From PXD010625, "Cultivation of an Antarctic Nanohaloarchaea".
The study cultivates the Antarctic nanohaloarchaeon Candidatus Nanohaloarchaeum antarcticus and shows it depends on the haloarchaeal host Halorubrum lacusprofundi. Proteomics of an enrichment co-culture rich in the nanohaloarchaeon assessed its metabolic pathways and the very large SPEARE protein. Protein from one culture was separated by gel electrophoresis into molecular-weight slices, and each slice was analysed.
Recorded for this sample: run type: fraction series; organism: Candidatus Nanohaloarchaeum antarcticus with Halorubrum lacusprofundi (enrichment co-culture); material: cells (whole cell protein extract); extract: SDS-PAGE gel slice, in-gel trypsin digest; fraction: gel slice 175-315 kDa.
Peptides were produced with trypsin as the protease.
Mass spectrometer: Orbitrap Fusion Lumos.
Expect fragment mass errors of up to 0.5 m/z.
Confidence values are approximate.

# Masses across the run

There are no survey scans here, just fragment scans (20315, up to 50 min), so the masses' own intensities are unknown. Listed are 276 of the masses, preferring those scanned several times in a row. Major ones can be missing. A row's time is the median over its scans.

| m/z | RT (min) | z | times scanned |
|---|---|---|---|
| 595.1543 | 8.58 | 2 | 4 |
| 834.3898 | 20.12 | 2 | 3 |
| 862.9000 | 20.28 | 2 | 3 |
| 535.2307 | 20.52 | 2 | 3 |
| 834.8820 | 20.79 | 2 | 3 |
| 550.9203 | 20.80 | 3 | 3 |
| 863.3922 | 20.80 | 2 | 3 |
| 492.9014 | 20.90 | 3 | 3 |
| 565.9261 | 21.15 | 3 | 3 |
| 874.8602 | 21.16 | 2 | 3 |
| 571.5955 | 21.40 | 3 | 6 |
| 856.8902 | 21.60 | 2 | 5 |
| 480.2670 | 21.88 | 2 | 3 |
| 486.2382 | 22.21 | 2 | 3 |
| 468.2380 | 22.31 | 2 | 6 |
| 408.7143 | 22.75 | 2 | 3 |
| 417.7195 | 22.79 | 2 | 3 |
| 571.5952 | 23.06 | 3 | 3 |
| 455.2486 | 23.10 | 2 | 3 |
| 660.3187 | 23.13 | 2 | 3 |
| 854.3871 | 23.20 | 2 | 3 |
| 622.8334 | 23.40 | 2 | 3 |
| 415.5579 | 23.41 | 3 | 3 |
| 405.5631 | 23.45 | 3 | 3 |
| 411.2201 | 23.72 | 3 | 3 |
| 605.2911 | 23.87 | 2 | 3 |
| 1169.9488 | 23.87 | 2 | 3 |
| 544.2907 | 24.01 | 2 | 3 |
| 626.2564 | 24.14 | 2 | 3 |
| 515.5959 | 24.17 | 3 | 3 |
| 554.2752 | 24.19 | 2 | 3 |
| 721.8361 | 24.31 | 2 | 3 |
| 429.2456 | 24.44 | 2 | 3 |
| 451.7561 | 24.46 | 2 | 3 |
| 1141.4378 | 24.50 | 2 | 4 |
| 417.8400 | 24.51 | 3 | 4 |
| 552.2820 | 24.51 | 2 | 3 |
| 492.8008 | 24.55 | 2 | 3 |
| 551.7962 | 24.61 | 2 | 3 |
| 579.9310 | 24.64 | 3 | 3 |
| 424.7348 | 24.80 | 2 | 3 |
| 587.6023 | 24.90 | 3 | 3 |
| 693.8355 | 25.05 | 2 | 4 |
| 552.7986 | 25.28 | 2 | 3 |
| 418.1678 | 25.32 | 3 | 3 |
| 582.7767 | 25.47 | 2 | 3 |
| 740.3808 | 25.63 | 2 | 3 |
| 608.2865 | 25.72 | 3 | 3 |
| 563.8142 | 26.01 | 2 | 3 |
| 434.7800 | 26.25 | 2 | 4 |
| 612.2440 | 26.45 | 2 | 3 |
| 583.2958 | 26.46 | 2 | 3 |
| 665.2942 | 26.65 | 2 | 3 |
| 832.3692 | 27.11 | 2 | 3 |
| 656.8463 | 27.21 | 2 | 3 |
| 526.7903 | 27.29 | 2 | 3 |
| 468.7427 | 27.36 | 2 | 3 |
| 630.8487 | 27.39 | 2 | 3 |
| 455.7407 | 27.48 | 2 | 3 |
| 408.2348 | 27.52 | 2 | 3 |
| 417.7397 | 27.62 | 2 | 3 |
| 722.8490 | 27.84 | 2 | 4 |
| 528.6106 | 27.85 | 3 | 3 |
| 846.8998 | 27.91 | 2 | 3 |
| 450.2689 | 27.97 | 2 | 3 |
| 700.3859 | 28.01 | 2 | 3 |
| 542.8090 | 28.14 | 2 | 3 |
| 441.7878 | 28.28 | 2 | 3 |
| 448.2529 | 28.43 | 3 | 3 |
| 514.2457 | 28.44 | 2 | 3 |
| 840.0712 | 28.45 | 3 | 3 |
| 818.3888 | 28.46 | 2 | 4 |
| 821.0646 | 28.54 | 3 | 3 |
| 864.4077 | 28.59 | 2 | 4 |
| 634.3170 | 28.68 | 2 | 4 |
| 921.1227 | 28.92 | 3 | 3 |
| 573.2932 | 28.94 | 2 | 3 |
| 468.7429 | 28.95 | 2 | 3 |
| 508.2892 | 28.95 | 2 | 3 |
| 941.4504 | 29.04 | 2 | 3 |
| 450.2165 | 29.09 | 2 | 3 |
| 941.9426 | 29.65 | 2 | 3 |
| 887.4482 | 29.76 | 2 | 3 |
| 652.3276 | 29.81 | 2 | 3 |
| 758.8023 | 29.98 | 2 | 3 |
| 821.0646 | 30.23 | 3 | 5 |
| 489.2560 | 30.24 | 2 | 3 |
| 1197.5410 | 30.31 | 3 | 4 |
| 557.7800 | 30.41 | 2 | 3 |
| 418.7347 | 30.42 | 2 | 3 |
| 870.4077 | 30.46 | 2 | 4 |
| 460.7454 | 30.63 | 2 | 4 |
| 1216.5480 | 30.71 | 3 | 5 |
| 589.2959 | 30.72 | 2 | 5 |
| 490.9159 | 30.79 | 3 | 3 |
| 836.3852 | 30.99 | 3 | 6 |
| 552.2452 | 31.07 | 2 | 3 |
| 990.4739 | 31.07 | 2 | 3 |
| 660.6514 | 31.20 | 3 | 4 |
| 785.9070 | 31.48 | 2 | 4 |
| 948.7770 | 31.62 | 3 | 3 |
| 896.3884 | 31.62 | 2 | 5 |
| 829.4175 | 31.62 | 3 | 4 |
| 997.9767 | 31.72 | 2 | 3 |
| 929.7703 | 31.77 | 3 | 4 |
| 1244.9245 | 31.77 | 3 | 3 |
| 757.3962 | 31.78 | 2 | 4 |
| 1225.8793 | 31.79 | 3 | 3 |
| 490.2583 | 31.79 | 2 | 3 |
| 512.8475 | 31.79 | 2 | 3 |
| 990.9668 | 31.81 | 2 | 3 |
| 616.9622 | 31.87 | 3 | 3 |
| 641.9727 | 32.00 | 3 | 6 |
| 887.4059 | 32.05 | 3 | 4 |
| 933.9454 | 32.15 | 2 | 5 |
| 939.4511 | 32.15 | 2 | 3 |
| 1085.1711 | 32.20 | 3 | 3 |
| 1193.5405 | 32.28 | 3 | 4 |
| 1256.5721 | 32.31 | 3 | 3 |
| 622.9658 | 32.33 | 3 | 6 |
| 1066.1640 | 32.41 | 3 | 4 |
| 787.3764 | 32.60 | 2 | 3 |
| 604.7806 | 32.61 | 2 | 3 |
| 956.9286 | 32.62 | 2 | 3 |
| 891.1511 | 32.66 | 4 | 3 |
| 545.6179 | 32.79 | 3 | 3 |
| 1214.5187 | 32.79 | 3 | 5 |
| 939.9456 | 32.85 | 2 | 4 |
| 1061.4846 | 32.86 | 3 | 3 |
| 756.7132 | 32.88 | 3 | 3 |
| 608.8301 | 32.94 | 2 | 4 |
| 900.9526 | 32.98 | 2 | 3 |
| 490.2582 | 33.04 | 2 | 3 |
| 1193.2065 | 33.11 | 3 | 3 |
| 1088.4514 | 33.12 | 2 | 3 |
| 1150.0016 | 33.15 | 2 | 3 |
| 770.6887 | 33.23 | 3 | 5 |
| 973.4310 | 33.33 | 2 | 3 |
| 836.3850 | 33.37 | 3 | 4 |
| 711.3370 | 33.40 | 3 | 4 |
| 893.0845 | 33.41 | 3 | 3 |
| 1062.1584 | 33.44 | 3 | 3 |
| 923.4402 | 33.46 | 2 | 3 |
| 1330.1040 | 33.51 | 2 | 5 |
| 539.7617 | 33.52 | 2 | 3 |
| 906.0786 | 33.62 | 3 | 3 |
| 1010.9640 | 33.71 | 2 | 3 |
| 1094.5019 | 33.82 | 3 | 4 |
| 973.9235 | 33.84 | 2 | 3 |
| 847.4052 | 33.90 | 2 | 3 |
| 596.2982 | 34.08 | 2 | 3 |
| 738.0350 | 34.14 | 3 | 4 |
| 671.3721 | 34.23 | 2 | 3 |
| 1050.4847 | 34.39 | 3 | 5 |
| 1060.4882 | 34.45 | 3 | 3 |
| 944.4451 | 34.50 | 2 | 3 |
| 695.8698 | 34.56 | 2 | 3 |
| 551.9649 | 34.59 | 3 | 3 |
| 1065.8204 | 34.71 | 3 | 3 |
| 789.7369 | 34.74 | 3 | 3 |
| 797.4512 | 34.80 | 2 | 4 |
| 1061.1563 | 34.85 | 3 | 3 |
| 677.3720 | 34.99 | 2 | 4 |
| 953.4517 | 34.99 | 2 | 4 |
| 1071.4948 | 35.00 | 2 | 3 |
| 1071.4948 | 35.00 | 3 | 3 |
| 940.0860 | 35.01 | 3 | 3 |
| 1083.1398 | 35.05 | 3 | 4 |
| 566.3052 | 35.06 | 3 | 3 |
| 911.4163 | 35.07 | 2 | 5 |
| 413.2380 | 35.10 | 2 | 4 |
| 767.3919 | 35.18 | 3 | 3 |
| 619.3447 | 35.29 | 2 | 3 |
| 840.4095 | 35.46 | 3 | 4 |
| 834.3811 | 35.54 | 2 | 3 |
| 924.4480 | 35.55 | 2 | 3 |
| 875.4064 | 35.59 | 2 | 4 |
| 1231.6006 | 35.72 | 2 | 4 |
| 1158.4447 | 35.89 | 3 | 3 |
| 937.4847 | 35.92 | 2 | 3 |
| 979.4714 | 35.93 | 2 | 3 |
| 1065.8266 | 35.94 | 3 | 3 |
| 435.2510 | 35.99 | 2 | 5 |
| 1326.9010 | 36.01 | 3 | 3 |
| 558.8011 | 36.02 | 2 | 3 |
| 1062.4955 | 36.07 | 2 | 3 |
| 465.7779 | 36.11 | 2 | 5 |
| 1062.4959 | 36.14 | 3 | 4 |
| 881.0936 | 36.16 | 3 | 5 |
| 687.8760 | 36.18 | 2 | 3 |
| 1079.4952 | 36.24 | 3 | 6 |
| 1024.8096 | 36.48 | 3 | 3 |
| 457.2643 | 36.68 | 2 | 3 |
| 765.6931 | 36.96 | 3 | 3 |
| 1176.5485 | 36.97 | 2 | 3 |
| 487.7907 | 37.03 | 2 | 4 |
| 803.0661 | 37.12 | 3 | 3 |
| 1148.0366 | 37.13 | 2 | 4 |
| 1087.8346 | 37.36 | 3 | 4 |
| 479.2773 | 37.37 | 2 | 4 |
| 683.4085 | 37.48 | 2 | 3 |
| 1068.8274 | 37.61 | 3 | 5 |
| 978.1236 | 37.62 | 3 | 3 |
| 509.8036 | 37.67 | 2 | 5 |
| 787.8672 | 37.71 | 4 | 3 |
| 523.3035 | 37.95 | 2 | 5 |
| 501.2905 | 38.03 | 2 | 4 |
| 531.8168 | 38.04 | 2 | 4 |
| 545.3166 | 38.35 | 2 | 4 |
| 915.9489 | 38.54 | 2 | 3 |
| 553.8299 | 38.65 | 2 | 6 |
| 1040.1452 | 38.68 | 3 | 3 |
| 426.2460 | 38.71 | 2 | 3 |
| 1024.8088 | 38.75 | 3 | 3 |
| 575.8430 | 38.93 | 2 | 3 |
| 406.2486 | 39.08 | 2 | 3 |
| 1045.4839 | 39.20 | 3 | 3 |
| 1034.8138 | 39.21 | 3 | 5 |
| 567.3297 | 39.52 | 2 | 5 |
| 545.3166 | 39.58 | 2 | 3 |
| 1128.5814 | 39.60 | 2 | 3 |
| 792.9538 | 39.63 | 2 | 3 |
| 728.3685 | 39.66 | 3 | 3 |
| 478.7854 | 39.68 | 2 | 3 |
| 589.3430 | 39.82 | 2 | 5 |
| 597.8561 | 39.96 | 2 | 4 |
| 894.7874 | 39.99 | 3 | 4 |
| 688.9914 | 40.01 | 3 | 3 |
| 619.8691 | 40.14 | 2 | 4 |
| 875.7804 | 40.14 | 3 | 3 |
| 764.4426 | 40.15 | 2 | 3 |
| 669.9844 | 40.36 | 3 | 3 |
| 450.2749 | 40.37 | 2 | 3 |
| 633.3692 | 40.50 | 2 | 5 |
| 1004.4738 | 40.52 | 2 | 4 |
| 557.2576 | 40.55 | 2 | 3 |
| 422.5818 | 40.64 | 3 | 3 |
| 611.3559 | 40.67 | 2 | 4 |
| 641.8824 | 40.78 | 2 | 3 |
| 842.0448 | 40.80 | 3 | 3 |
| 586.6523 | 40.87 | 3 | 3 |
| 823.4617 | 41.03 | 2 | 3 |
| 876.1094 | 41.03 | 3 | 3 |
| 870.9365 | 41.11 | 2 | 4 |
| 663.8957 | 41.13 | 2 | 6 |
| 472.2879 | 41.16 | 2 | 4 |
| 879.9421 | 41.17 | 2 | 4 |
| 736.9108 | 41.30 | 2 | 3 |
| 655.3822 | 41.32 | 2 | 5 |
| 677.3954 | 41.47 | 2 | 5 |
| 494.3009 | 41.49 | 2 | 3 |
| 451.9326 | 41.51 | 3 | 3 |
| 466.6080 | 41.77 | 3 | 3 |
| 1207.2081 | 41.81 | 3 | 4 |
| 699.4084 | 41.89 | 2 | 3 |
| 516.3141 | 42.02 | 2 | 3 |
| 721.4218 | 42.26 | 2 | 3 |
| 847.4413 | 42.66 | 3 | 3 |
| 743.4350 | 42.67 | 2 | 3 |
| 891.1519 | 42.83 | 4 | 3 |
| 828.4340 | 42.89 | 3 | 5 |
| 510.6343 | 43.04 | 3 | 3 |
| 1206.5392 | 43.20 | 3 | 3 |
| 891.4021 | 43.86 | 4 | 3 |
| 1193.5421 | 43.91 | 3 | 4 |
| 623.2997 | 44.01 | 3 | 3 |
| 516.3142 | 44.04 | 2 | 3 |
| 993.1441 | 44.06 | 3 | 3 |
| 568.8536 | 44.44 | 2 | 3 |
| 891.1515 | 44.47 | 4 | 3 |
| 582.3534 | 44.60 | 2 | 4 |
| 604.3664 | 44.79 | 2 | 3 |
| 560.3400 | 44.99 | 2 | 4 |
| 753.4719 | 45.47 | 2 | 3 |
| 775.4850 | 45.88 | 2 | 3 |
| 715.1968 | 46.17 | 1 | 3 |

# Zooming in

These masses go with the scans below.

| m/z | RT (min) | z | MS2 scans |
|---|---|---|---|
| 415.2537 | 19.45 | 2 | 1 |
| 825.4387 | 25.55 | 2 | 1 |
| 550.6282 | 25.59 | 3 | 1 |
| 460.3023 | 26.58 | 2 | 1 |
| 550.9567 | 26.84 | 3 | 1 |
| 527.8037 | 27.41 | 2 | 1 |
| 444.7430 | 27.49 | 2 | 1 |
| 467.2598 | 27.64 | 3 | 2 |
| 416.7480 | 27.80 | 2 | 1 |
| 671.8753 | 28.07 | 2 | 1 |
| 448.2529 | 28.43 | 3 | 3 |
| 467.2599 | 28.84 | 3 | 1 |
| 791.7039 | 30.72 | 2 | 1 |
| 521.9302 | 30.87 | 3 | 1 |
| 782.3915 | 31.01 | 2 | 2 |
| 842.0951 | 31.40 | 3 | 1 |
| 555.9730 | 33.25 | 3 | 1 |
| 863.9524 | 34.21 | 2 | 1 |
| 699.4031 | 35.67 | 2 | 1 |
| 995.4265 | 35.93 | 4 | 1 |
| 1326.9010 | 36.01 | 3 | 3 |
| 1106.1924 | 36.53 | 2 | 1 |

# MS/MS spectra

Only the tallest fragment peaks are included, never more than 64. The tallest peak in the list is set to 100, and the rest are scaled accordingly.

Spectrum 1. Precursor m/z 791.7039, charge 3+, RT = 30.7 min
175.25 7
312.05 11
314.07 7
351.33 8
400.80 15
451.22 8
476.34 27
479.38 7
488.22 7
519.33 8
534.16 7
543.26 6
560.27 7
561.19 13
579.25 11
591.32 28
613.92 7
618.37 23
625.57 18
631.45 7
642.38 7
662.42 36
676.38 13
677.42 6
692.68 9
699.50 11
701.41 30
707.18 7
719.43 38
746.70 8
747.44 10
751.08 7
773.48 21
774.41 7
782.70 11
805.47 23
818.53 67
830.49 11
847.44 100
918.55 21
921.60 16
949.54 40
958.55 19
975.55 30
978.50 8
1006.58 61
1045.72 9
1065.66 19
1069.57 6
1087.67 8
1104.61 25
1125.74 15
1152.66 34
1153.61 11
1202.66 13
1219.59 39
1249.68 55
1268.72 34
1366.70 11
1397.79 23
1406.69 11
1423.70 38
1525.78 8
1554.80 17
Assignment: RYGAAVTVMGFDEQGQADTAER selected as M+1, probability 99%
Annotation: 175.25 y1, 476.34 y4, 488.22 y9++, 519.33 b5, 591.32 y5, 618.37 b6, 662.42 y6, 699.50 b13++, 701.41 b7-H2O, 719.43 b7, 773.48 y7-NH3, 774.41 y7-NH3 isotope, 818.53 b8, 830.49 y8-NH3, 847.44 y8, 918.55 y17-H2O++, 921.60 a9, 949.54 b9, 958.55 y9-NH3, 975.55 y9, 1006.58 b10, 1087.67 y10-NH3, 1104.61 y10, 1219.59 y11, 1268.72 b12, 1366.70 y12, 1397.79 b13, 1406.69 y13-NH3, 1423.70 y13, 1525.78 b14, 1554.80 y14

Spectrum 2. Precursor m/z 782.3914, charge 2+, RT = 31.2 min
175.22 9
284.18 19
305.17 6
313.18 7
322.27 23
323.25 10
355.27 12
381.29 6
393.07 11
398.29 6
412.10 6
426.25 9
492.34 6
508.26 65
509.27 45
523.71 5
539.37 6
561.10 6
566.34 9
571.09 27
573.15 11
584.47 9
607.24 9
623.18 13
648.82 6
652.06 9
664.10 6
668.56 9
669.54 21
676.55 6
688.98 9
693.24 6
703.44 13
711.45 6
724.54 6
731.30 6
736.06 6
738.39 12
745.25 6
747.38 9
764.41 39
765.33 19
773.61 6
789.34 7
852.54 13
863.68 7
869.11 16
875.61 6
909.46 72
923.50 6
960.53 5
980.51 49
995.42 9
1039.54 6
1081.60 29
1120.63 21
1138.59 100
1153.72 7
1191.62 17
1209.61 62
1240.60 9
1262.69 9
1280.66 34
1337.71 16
Assignment: GLLAAGTAGAGTDGEFR, probability 99%
Annotation: 175.22 y1, 284.18 b3, 305.17 y2-NH3, 322.27 y2, 355.27 b4, 398.29 a5, 426.25 b5, 508.26 y4, 566.34 b7-H2O, 584.47 b7, 724.54 y6, 764.41 y7-NH3, 765.33 y7-NH3 isotope, 773.61 precursor-H2O++, 852.54 y8, 909.46 y9, 923.50 b12-H2O, 980.51 y10, 1039.54 b13-NH3, 1081.60 y11, 1120.63 y12-H2O, 1138.59 y12, 1191.62 y13-H2O, 1209.61 y13, 1262.69 y14-H2O, 1280.66 y14

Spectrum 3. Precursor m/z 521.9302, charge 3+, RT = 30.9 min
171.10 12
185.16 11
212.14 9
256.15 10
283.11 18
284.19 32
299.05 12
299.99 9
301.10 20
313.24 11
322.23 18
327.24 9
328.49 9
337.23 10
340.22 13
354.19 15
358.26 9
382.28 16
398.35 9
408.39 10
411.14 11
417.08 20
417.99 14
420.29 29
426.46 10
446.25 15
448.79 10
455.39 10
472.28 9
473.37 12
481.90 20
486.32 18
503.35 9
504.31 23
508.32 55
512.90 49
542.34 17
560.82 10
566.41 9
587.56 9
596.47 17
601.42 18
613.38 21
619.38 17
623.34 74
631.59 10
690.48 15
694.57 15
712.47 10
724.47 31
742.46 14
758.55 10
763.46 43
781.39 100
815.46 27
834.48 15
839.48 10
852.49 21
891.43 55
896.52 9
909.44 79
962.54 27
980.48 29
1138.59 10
Same neutral mass as scan 2, at another charge and at about the same time. Shared peaks include scan 2's b3, y2, y4, y6, y8, y9, y10 and y12.
Assignment: GLLAAGTAGAGTDGEFR, probability 99%
Annotation: 171.10 b2, 284.19 b3, 322.23 y2, 327.24 a4, 328.49 b8++, 337.23 b4-H2O, 398.35 a5, 455.39 y9++, 508.32 y4, 566.41 b7-H2O, 623.34 y5, 712.47 b9, 724.47 y6, 781.39 y7, 852.49 y8, 909.44 y9, 980.48 y10, 1138.59 y12

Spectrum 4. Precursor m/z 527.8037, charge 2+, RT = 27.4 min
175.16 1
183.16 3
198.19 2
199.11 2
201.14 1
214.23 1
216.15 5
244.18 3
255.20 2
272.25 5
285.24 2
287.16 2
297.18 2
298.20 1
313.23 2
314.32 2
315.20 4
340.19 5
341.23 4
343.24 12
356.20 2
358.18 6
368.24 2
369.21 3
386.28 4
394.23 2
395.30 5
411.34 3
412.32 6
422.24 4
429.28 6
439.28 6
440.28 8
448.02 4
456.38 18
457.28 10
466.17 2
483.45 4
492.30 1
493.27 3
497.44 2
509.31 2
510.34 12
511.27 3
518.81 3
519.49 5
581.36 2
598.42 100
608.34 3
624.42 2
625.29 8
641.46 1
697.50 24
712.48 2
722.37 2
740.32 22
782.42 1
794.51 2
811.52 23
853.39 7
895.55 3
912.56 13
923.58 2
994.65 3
Assignment: AATNVAALAPR, probability 99%
Annotation: 175.16 y1, 216.15 a3, 244.18 b3, 272.25 y2, 340.19 b4-H2O, 343.24 y3, 358.18 b4, 429.28 a5, 440.28 b5-NH3, 456.38 y4, 510.34 b6-H2O or y5-NH3, 518.81 precursor-H2O++, 598.42 y6, 697.50 y7, 712.48 b8, 811.52 y8, 895.55 y9-NH3, 912.56 y9

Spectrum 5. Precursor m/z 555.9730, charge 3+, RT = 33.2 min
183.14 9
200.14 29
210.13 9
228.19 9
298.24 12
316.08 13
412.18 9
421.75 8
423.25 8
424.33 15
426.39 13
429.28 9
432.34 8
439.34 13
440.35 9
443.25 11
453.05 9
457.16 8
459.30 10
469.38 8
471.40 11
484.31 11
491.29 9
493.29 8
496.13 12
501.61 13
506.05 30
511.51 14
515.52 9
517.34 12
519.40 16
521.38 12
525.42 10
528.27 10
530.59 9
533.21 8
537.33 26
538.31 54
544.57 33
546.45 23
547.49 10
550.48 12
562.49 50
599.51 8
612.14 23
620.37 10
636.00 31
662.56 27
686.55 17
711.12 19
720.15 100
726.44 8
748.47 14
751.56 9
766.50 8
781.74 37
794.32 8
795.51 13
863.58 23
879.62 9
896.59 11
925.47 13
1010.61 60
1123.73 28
Assignment: NLDTVIFDKTGTLTK, probability 99%
Annotation: 200.14 a2, 228.19 b2, 423.25 y8-H2O++, 432.34 y8++, 506.05 y9++, 519.40 y5, 525.42 b5-H2O, 562.49 y10++, 612.14 y11++, 620.37 y6, 662.56 y12++, 711.12 y13-H2O++, 720.15 y13++, 748.47 y7, 751.56 b14-H2O++, 863.58 y8, 1010.61 y9, 1123.73 y10

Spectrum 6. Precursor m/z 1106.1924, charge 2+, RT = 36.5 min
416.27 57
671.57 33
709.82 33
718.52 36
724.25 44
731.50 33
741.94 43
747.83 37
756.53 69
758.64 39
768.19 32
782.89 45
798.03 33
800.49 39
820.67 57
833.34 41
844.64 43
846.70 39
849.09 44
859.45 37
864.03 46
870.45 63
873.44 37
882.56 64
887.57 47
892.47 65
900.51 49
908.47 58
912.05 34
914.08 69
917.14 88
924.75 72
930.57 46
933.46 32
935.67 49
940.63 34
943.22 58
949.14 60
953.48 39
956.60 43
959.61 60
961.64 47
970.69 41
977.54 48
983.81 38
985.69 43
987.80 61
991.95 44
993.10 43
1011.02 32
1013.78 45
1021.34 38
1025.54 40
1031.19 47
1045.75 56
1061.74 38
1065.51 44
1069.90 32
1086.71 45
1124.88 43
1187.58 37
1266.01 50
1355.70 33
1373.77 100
Assignment: unidentified

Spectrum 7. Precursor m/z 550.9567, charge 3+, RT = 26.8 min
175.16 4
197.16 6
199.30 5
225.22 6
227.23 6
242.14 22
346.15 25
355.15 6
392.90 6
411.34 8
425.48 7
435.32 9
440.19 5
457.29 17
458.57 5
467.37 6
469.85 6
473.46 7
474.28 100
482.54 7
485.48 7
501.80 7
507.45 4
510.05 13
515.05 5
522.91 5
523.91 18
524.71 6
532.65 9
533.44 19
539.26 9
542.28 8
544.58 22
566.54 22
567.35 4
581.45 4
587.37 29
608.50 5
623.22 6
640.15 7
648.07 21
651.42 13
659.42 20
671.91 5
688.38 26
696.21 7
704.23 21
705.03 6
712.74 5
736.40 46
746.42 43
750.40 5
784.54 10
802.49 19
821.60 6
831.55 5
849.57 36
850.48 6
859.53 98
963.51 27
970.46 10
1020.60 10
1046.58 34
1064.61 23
Assignment: LLAHN[Deamidated]GEINTIQGNR, probability 95%
Annotation: 175.16 y1, 199.30 a2, 227.23 b2, 346.15 y3, 425.48 b8++, 435.32 b4, 457.29 y4-NH3, 474.28 y4, 522.91 y9++, 523.91 b10-H2O++, 532.65 b10++, 587.37 y5, 688.38 y6, 736.40 b7, 802.49 y7, 831.55 b8-H2O, 849.57 b8, 850.48 b8 isotope, 963.51 b9, 1046.58 b10-H2O, 1064.61 b10

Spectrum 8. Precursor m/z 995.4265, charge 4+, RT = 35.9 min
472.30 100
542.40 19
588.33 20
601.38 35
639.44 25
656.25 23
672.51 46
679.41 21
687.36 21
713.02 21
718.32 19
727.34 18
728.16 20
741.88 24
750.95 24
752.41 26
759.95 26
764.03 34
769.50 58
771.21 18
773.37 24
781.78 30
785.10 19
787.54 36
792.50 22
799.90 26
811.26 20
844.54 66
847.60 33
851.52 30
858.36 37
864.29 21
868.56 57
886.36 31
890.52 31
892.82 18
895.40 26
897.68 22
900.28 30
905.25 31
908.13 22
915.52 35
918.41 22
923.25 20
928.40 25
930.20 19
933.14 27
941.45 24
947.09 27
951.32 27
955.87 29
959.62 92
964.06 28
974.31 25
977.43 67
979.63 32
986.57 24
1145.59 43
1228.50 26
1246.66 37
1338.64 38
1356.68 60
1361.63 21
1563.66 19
Assignment: QVALDEIVEEDDVAAGVESESDDSDDTGEDGDAEPTVR, probability 90%
Annotation: 472.30 y4, 601.38 y5, 639.44 b6-NH3, 672.51 y6, 752.41 b7-NH3, 769.50 b7, 787.54 y7, 844.54 y8, 851.52 b8-NH3, 868.56 b8, 897.68 y17++, 959.62 y9, 979.63 b9-H2O, 1145.59 y11, 1246.66 y12, 1338.64 b12-H2O, 1356.68 b12, 1361.63 y13, 1563.66 y15

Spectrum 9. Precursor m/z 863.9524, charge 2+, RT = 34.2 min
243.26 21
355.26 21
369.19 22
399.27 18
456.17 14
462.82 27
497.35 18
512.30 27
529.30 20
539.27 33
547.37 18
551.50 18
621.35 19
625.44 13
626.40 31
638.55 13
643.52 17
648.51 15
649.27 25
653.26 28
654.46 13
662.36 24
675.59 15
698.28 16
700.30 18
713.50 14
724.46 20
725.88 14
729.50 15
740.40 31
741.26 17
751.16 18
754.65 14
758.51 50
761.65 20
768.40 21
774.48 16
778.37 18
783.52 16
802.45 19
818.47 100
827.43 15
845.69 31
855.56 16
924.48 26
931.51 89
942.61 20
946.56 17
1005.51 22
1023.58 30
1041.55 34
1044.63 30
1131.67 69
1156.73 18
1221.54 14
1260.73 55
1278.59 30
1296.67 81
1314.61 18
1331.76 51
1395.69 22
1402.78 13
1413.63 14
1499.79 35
Assignment: LNPAAESLLGVDAETAR, probability 99%
Annotation: 529.30 y5-H2O, 547.37 y5, 662.36 y6, 778.37 b8-H2O, 818.47 y8, 931.51 y9, 1044.63 y10, 1131.67 y11, 1260.73 y12, 1331.76 y13, 1402.78 y14, 1499.79 y15

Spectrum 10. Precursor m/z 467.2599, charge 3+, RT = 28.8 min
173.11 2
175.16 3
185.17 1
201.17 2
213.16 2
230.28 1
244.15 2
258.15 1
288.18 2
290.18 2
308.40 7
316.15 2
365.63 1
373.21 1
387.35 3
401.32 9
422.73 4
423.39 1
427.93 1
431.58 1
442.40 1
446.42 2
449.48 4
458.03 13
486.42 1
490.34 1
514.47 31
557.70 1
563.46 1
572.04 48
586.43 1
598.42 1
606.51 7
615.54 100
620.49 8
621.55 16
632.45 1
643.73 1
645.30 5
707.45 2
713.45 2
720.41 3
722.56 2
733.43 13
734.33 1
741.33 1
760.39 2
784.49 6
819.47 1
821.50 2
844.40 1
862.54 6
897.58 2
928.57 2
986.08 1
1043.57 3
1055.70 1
Assignment: [Carbamidomethyl]-LSDLIADRVNAR, probability 60% or LSD[Carbamidomethyl]LIADRVNAR, probability 5%
These differ only in where the modification sits.
Annotation under the best match: 175.16 y1, 308.40 y5++, 401.32 y7++, 458.03 y8++, 514.47 y9++, 572.04 y10++, 606.51 y11-H2O++, 615.54 y11++ or y5, 713.45 y6-NH3, 784.49 y7-NH3, 897.58 y8-NH3

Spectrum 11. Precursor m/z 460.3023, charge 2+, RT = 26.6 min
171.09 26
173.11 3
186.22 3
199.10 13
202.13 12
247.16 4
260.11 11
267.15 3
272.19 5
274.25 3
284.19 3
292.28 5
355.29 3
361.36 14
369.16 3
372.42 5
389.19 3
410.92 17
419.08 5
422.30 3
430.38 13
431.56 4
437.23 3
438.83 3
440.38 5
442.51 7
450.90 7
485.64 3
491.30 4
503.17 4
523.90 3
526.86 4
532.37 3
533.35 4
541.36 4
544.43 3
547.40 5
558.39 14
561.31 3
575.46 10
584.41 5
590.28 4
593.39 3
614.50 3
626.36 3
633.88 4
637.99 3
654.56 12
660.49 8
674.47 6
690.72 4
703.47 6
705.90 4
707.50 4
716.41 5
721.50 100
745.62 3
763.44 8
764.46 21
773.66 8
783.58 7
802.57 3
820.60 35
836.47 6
Assignment: VVYKGLLK, probability 99%
Annotation: 171.09 a2, 199.10 b2, 260.11 y2, 355.29 y3-H2O, 361.36 y6++, 410.92 y7++, 430.38 y4, 431.56 y4 isotope, 547.40 b5, 558.39 y5, 660.49 b6, 721.50 y6, 773.66 b7, 802.57 y7-H2O, 820.60 y7

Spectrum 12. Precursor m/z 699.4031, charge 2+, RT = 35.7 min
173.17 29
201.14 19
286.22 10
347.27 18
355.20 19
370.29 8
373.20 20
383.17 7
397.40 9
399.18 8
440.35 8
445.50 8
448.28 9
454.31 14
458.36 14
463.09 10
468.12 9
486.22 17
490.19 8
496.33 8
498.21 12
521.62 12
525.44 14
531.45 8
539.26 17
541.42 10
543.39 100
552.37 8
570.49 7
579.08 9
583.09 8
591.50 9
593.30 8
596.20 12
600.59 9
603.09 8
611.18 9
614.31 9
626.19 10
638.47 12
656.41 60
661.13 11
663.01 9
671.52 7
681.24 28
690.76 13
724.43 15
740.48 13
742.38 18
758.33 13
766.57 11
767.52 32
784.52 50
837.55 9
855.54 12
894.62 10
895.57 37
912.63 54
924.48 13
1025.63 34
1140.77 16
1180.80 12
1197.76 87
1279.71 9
Assignment: SLGDLQQLPVSLK, probability 99%
Annotation: 173.17 a2, 201.14 b2, 347.27 y3, 355.20 b4-H2O, 373.20 b4, 458.36 a5, 486.22 b5, 543.39 y5, 614.31 b6, 638.47 y6-H2O, 656.41 y6, 724.43 b7-H2O, 742.38 b7, 767.52 y7-NH3, 784.52 y7, 837.55 b8-H2O, 855.54 b8, 894.62 y8-H2O, 895.57 y8-NH3, 912.63 y8, 1025.63 y9, 1140.77 y10, 1197.76 y11

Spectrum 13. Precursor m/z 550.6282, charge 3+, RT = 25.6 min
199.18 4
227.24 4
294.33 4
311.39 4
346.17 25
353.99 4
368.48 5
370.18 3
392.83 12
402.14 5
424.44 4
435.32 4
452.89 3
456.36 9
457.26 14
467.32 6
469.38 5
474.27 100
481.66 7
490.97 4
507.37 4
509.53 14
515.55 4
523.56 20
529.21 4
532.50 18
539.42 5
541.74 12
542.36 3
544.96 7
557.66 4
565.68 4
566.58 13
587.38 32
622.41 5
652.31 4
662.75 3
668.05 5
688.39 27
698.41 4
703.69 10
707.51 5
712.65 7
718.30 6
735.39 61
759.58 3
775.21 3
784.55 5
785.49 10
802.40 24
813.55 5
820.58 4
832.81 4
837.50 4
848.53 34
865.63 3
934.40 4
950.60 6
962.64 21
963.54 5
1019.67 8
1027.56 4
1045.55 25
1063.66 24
Against scan 7, the neutral mass is about 0.99 Da lighter. The peaks in common include scan 7's b2, b4, b10++, y3, y4, y5, y6 and y7.
Assignment: LLAHNGEINTIQGNR, probability 99%
Annotation: 199.18 a2, 227.24 b2, 346.17 y3, 392.83 y7-H2O++, 435.32 b4, 457.26 y4-NH3, 474.27 y4, 532.50 b10++, 587.38 y5, 688.39 y6, 735.39 b7, 785.49 y7-NH3, 802.40 y7, 848.53 b8, 962.64 b9, 963.54 b9 isotope, 1027.56 y9-NH3, 1045.55 b10-H2O, 1063.66 b10

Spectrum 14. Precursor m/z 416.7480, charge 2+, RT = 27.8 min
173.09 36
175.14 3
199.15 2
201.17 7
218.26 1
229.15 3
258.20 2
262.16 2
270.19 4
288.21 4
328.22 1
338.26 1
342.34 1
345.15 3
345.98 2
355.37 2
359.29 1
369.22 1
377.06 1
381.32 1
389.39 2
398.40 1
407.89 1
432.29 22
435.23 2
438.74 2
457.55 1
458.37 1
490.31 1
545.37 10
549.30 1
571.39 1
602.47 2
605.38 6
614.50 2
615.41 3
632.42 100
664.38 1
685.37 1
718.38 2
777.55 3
Assignment: SISISVAR, probability 85%
Annotation: 173.09 a2, 175.14 y1, 201.17 b2, 229.15 y2-NH3, 270.19 b3-H2O, 288.21 b3, 345.15 y3, 432.29 y4, 545.37 y5, 615.41 y6-NH3, 632.42 y6

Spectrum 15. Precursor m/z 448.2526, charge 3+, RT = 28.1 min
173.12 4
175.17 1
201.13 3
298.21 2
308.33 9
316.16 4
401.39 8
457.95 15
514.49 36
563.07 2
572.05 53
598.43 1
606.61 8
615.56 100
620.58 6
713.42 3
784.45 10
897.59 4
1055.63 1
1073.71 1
Assignment: LSDLIADRVNAR, probability 99%
Annotation: 173.12 a2, 175.17 y1, 201.13 b2, 308.33 y5++, 316.16 b3, 401.39 y7++, 457.95 y8++, 514.49 y9++, 572.05 y10++, 606.61 y11-H2O++, 615.56 y11++ or y5, 713.42 y6-NH3, 784.45 y7-NH3, 897.59 y8-NH3

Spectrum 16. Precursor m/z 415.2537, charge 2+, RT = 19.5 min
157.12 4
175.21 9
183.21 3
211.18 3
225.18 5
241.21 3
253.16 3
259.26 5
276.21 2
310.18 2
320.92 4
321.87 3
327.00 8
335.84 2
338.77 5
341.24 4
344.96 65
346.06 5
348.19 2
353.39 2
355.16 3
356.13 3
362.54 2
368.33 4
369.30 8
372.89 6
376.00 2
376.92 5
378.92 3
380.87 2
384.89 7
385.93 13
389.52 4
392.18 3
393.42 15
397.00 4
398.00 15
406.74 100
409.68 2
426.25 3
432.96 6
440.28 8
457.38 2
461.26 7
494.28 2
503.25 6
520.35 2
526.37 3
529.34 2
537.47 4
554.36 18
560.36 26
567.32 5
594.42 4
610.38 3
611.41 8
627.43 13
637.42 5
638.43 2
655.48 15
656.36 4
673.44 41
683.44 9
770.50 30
Assignment: RLVANTR, probability 99%
Annotation: 157.12 y1-H2O, 175.21 y1, 253.16 b2-NH3, 276.21 y2, 341.24 a3, 369.30 b3, 406.74 precursor-H2O++, 440.28 b4, 461.26 y4, 554.36 b5, 560.36 y5, 627.43 a6, 637.42 b6-H2O, 655.48 b6, 673.44 y6

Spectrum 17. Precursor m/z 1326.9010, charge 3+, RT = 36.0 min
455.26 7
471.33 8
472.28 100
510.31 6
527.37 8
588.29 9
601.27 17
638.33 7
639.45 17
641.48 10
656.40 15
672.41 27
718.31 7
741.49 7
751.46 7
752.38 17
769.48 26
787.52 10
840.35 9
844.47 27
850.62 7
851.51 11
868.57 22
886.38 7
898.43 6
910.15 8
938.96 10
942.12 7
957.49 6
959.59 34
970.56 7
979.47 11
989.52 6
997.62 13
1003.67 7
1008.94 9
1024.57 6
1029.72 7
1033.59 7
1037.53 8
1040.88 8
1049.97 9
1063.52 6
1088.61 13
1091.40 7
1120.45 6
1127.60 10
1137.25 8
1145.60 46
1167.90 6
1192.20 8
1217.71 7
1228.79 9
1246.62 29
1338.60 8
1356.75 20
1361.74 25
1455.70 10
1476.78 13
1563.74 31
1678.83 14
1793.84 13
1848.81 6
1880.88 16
Same neutral mass as scan 8, at another charge and at about the same time. The peaks in common include scan 8's y6, y7, y8, y9, y11, y12, y13 and y15.
Assignment: QVALDEIVEEDDVAAGVESESDDSDDTGEDGDAEPTVR, probability 99%
Annotation: 455.26 y4-NH3, 472.28 y4, 510.31 b5-NH3, 527.37 b5, 638.33 b6-H2O, 639.45 b6-NH3, 656.40 b6, 672.41 y6, 741.49 a7, 751.46 b7-H2O, 752.38 b7-NH3, 769.48 b7, 787.52 y7, 844.47 y8, 850.62 b8-H2O, 851.51 b8-NH3, 868.57 b8, 942.12 b18++, 959.59 y9, 997.62 b9, 1049.97 b20++, 1088.61 y10, 1127.60 y11-H2O, 1145.60 y11, 1246.62 y12, 1356.75 b12, 1361.74 y13, 1455.70 b13, 1476.78 y14, 1563.74 y15, 1678.83 y16, 1793.84 y17, 1880.88 y18

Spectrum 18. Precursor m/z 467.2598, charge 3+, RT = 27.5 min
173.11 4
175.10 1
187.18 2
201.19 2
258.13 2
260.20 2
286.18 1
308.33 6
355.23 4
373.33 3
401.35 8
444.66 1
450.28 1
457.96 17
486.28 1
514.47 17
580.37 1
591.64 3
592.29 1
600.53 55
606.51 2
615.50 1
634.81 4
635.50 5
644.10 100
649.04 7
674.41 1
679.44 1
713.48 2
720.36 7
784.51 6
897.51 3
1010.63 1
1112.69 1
Against scan 15, this peptide measures about 57.02 Da heavier. The peaks in common include scan 15's b2, y5++, y7++, y8++ and y9++. Shifted by that mass, divided by the ion's charge: scan 15's b3 to 373.33, y10++ to 600.53.
Assignment: LSD[Carbamidomethyl]LIADRVNAR, probability 90%
Annotation: 173.11 a2, 187.18 b3++, 201.19 b2, 308.33 y5++, 355.23 b3-H2O, 373.33 b3, 401.35 y7++, 457.96 y8++, 514.47 y9++, 600.53 y10++, 634.81 y11-H2O++, 644.10 y11++, 784.51 y7-NH3, 897.51 y8-NH3

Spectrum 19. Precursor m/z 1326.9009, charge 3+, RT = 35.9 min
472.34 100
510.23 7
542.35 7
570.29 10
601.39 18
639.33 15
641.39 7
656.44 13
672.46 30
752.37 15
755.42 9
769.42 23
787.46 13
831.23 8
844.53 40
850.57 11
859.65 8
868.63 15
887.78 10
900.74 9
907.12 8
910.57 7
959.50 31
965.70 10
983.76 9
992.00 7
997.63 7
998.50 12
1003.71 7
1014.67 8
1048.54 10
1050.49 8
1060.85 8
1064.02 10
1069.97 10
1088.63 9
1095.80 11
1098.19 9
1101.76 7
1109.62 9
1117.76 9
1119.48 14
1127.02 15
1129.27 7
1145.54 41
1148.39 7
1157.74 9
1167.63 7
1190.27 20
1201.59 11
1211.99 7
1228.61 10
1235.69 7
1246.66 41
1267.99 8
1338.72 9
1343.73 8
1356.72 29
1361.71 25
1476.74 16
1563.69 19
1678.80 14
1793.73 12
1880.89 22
Same precursor as scan 17 and at about the same time. The peaks in common include scan 17's y11, y12, y13, y14, y15, y16, y17 and y18.
Assignment: QVALDEIVEEDDVAAGVESESDDSDDTGEDGDAEPTVR, probability 99%
Annotation: 472.34 y4, 510.23 b5-NH3, 601.39 y5, 639.33 b6-NH3, 656.44 b6, 672.46 y6, 769.42 b7, 787.46 y7, 844.53 y8, 850.57 b8-H2O, 868.63 b8, 959.50 y9, 997.63 b9, 1088.63 y10, 1109.62 b10-NH3, 1145.54 y11, 1228.61 y12-H2O, 1246.66 y12, 1338.72 b12-H2O, 1343.73 y13-H2O, 1356.72 b12, 1361.71 y13, 1476.74 y14, 1563.69 y15, 1678.80 y16, 1793.73 y17, 1880.89 y18

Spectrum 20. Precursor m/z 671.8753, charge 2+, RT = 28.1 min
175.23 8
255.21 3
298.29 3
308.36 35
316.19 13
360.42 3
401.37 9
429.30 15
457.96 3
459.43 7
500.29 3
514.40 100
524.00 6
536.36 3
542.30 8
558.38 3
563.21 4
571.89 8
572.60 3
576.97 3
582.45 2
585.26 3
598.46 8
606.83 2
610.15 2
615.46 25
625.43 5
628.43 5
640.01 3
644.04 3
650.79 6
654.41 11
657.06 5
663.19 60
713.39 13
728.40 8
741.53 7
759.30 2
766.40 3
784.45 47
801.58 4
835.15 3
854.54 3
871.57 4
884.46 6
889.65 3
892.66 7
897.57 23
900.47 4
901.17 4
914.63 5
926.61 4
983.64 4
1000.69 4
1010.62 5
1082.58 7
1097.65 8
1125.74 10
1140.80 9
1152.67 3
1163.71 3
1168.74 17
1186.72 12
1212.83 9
Same neutral mass as scan 15, at another charge and at about the same time. Shared peaks include scan 15's b3, y1, y8++ and y10++.
Assignment: LSDLIADRVNAR, probability 99%
Annotation: 175.23 y1, 298.29 b3-H2O, 316.19 b3, 401.37 y7++ or a4, 429.30 b4, 457.96 y8++, 459.43 y4, 514.40 y9++ or a5, 542.30 b5, 571.89 y10++, 598.46 y5-NH3, 615.46 y5, 663.19 precursor-H2O++, 713.39 y6-NH3, 728.40 b7, 784.45 y7-NH3, 801.58 y7, 884.46 b8, 897.57 y8-NH3, 914.63 y8, 983.64 b9, 1010.62 y9-NH3, 1097.65 b10, 1125.74 y10-NH3, 1168.74 b11

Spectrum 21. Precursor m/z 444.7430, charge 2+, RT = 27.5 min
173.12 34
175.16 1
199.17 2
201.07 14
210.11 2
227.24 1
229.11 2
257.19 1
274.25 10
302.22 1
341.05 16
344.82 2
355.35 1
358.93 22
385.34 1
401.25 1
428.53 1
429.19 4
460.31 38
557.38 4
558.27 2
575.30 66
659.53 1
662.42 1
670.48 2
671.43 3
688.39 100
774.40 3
Assignment: SLIDGEVR, probability 99%
Annotation: 173.12 a2, 175.16 y1, 201.07 b2, 274.25 y2, 344.82 y6++, 429.19 b4, 460.31 y4, 557.38 y5-H2O, 575.30 y5, 671.43 y6-NH3, 688.39 y6

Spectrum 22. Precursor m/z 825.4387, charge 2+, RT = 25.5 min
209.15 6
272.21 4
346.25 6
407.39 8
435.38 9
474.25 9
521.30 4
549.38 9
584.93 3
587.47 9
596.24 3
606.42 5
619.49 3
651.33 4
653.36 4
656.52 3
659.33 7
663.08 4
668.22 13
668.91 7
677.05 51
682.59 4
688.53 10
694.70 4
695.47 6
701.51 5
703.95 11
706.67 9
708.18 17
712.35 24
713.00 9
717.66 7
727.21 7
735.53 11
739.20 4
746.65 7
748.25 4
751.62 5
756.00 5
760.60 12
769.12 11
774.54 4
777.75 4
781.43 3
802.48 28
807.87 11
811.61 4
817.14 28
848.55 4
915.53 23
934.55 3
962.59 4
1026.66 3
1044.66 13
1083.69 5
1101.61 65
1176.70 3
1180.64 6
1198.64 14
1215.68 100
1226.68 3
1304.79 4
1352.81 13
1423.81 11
Same neutral mass as scan 13, at another charge and at about the same time. The peaks in common include scan 13's b7, b8, b9, y3, y4, y5, y6 and y7.
Assignment: LLAHNGEINTIQGNR, probability 99%
Annotation: 209.15 b2-H2O, 272.21 y2-NH3, 346.25 y3, 407.39 a4, 435.38 b4, 474.25 y4, 549.38 b5, 587.47 y5, 606.42 b6, 677.05 y12++, 688.53 y6, 712.35 y13++, 735.53 b7, 769.12 y14++, 802.48 y7, 848.55 b8, 915.53 y8, 962.59 b9, 1026.66 y9-H2O, 1044.66 y9, 1083.69 y10-H2O, 1101.61 y10, 1176.70 b11, 1198.64 y11-NH3, 1215.68 y11, 1304.79 b12, 1352.81 y12, 1423.81 y13

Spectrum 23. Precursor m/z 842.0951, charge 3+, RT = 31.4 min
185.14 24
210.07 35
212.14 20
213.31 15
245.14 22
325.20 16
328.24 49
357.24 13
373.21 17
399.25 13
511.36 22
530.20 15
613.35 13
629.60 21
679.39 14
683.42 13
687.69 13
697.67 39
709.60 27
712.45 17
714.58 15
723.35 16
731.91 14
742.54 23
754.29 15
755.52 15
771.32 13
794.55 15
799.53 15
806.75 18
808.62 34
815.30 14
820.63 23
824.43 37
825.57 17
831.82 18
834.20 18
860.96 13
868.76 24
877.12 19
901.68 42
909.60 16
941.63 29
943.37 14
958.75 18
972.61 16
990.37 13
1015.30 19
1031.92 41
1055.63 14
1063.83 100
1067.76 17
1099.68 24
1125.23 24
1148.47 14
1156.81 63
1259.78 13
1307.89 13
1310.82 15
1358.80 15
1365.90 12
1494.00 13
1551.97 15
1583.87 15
Assignment: LVDAPNLADGEAVM[Oxidation]RVQGEGLKPE, probability 99%
Annotation: 185.14 a2, 245.14 y2, 328.24 b3, 373.21 y3, 399.25 b4, 697.67 b14-H2O++, 709.60 y20+++, 723.35 b7, 794.55 b8, 799.53 y15-H2O++, 808.62 y15++, 901.68 y17++, 909.60 b9, 1015.30 y19++, 1063.83 y20++, 1067.76 b21-H2O++, 1156.81 y22++, 1259.78 y11, 1358.80 y12

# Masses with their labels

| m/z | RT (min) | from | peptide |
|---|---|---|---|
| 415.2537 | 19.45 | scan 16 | RLVANTR |
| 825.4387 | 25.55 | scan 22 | LLAHNGEINTIQGNR |
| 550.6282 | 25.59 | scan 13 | LLAHNGEINTIQGNR |
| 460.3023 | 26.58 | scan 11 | VVYKGLLK |
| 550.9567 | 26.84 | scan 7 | LLAHN[Deamidated]GEINTIQGNR |
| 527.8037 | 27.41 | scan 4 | AATNVAALAPR |
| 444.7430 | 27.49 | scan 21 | SLIDGEVR |
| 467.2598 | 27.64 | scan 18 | LSD[Carbamidomethyl]LIADRVNAR |
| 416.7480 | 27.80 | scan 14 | SISISVAR |
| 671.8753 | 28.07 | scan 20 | LSDLIADRVNAR |
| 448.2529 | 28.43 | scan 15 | LSDLIADRVNAR |
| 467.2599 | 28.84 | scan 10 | [Carbamidomethyl]-LSDLIADRVNAR (uncertain) |
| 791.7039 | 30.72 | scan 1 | RYGAAVTVMGFDEQGQADTAER selected as M+1 |
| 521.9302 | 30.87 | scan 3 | GLLAAGTAGAGTDGEFR |
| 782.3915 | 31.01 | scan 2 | GLLAAGTAGAGTDGEFR |
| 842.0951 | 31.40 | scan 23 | LVDAPNLADGEAVM[Oxidation]RVQGEGLKPE |
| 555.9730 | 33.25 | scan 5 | NLDTVIFDKTGTLTK |
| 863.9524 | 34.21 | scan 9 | LNPAAESLLGVDAETAR |
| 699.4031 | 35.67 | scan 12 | SLGDLQQLPVSLK |
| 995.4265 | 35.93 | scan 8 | QVALDEIVEEDDVAAGVESESDDSDDTGEDGDAEPTVR |
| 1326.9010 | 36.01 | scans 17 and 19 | QVALDEIVEEDDVAAGVESESDDSDDTGEDGDAEPTVR |
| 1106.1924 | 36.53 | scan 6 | no label |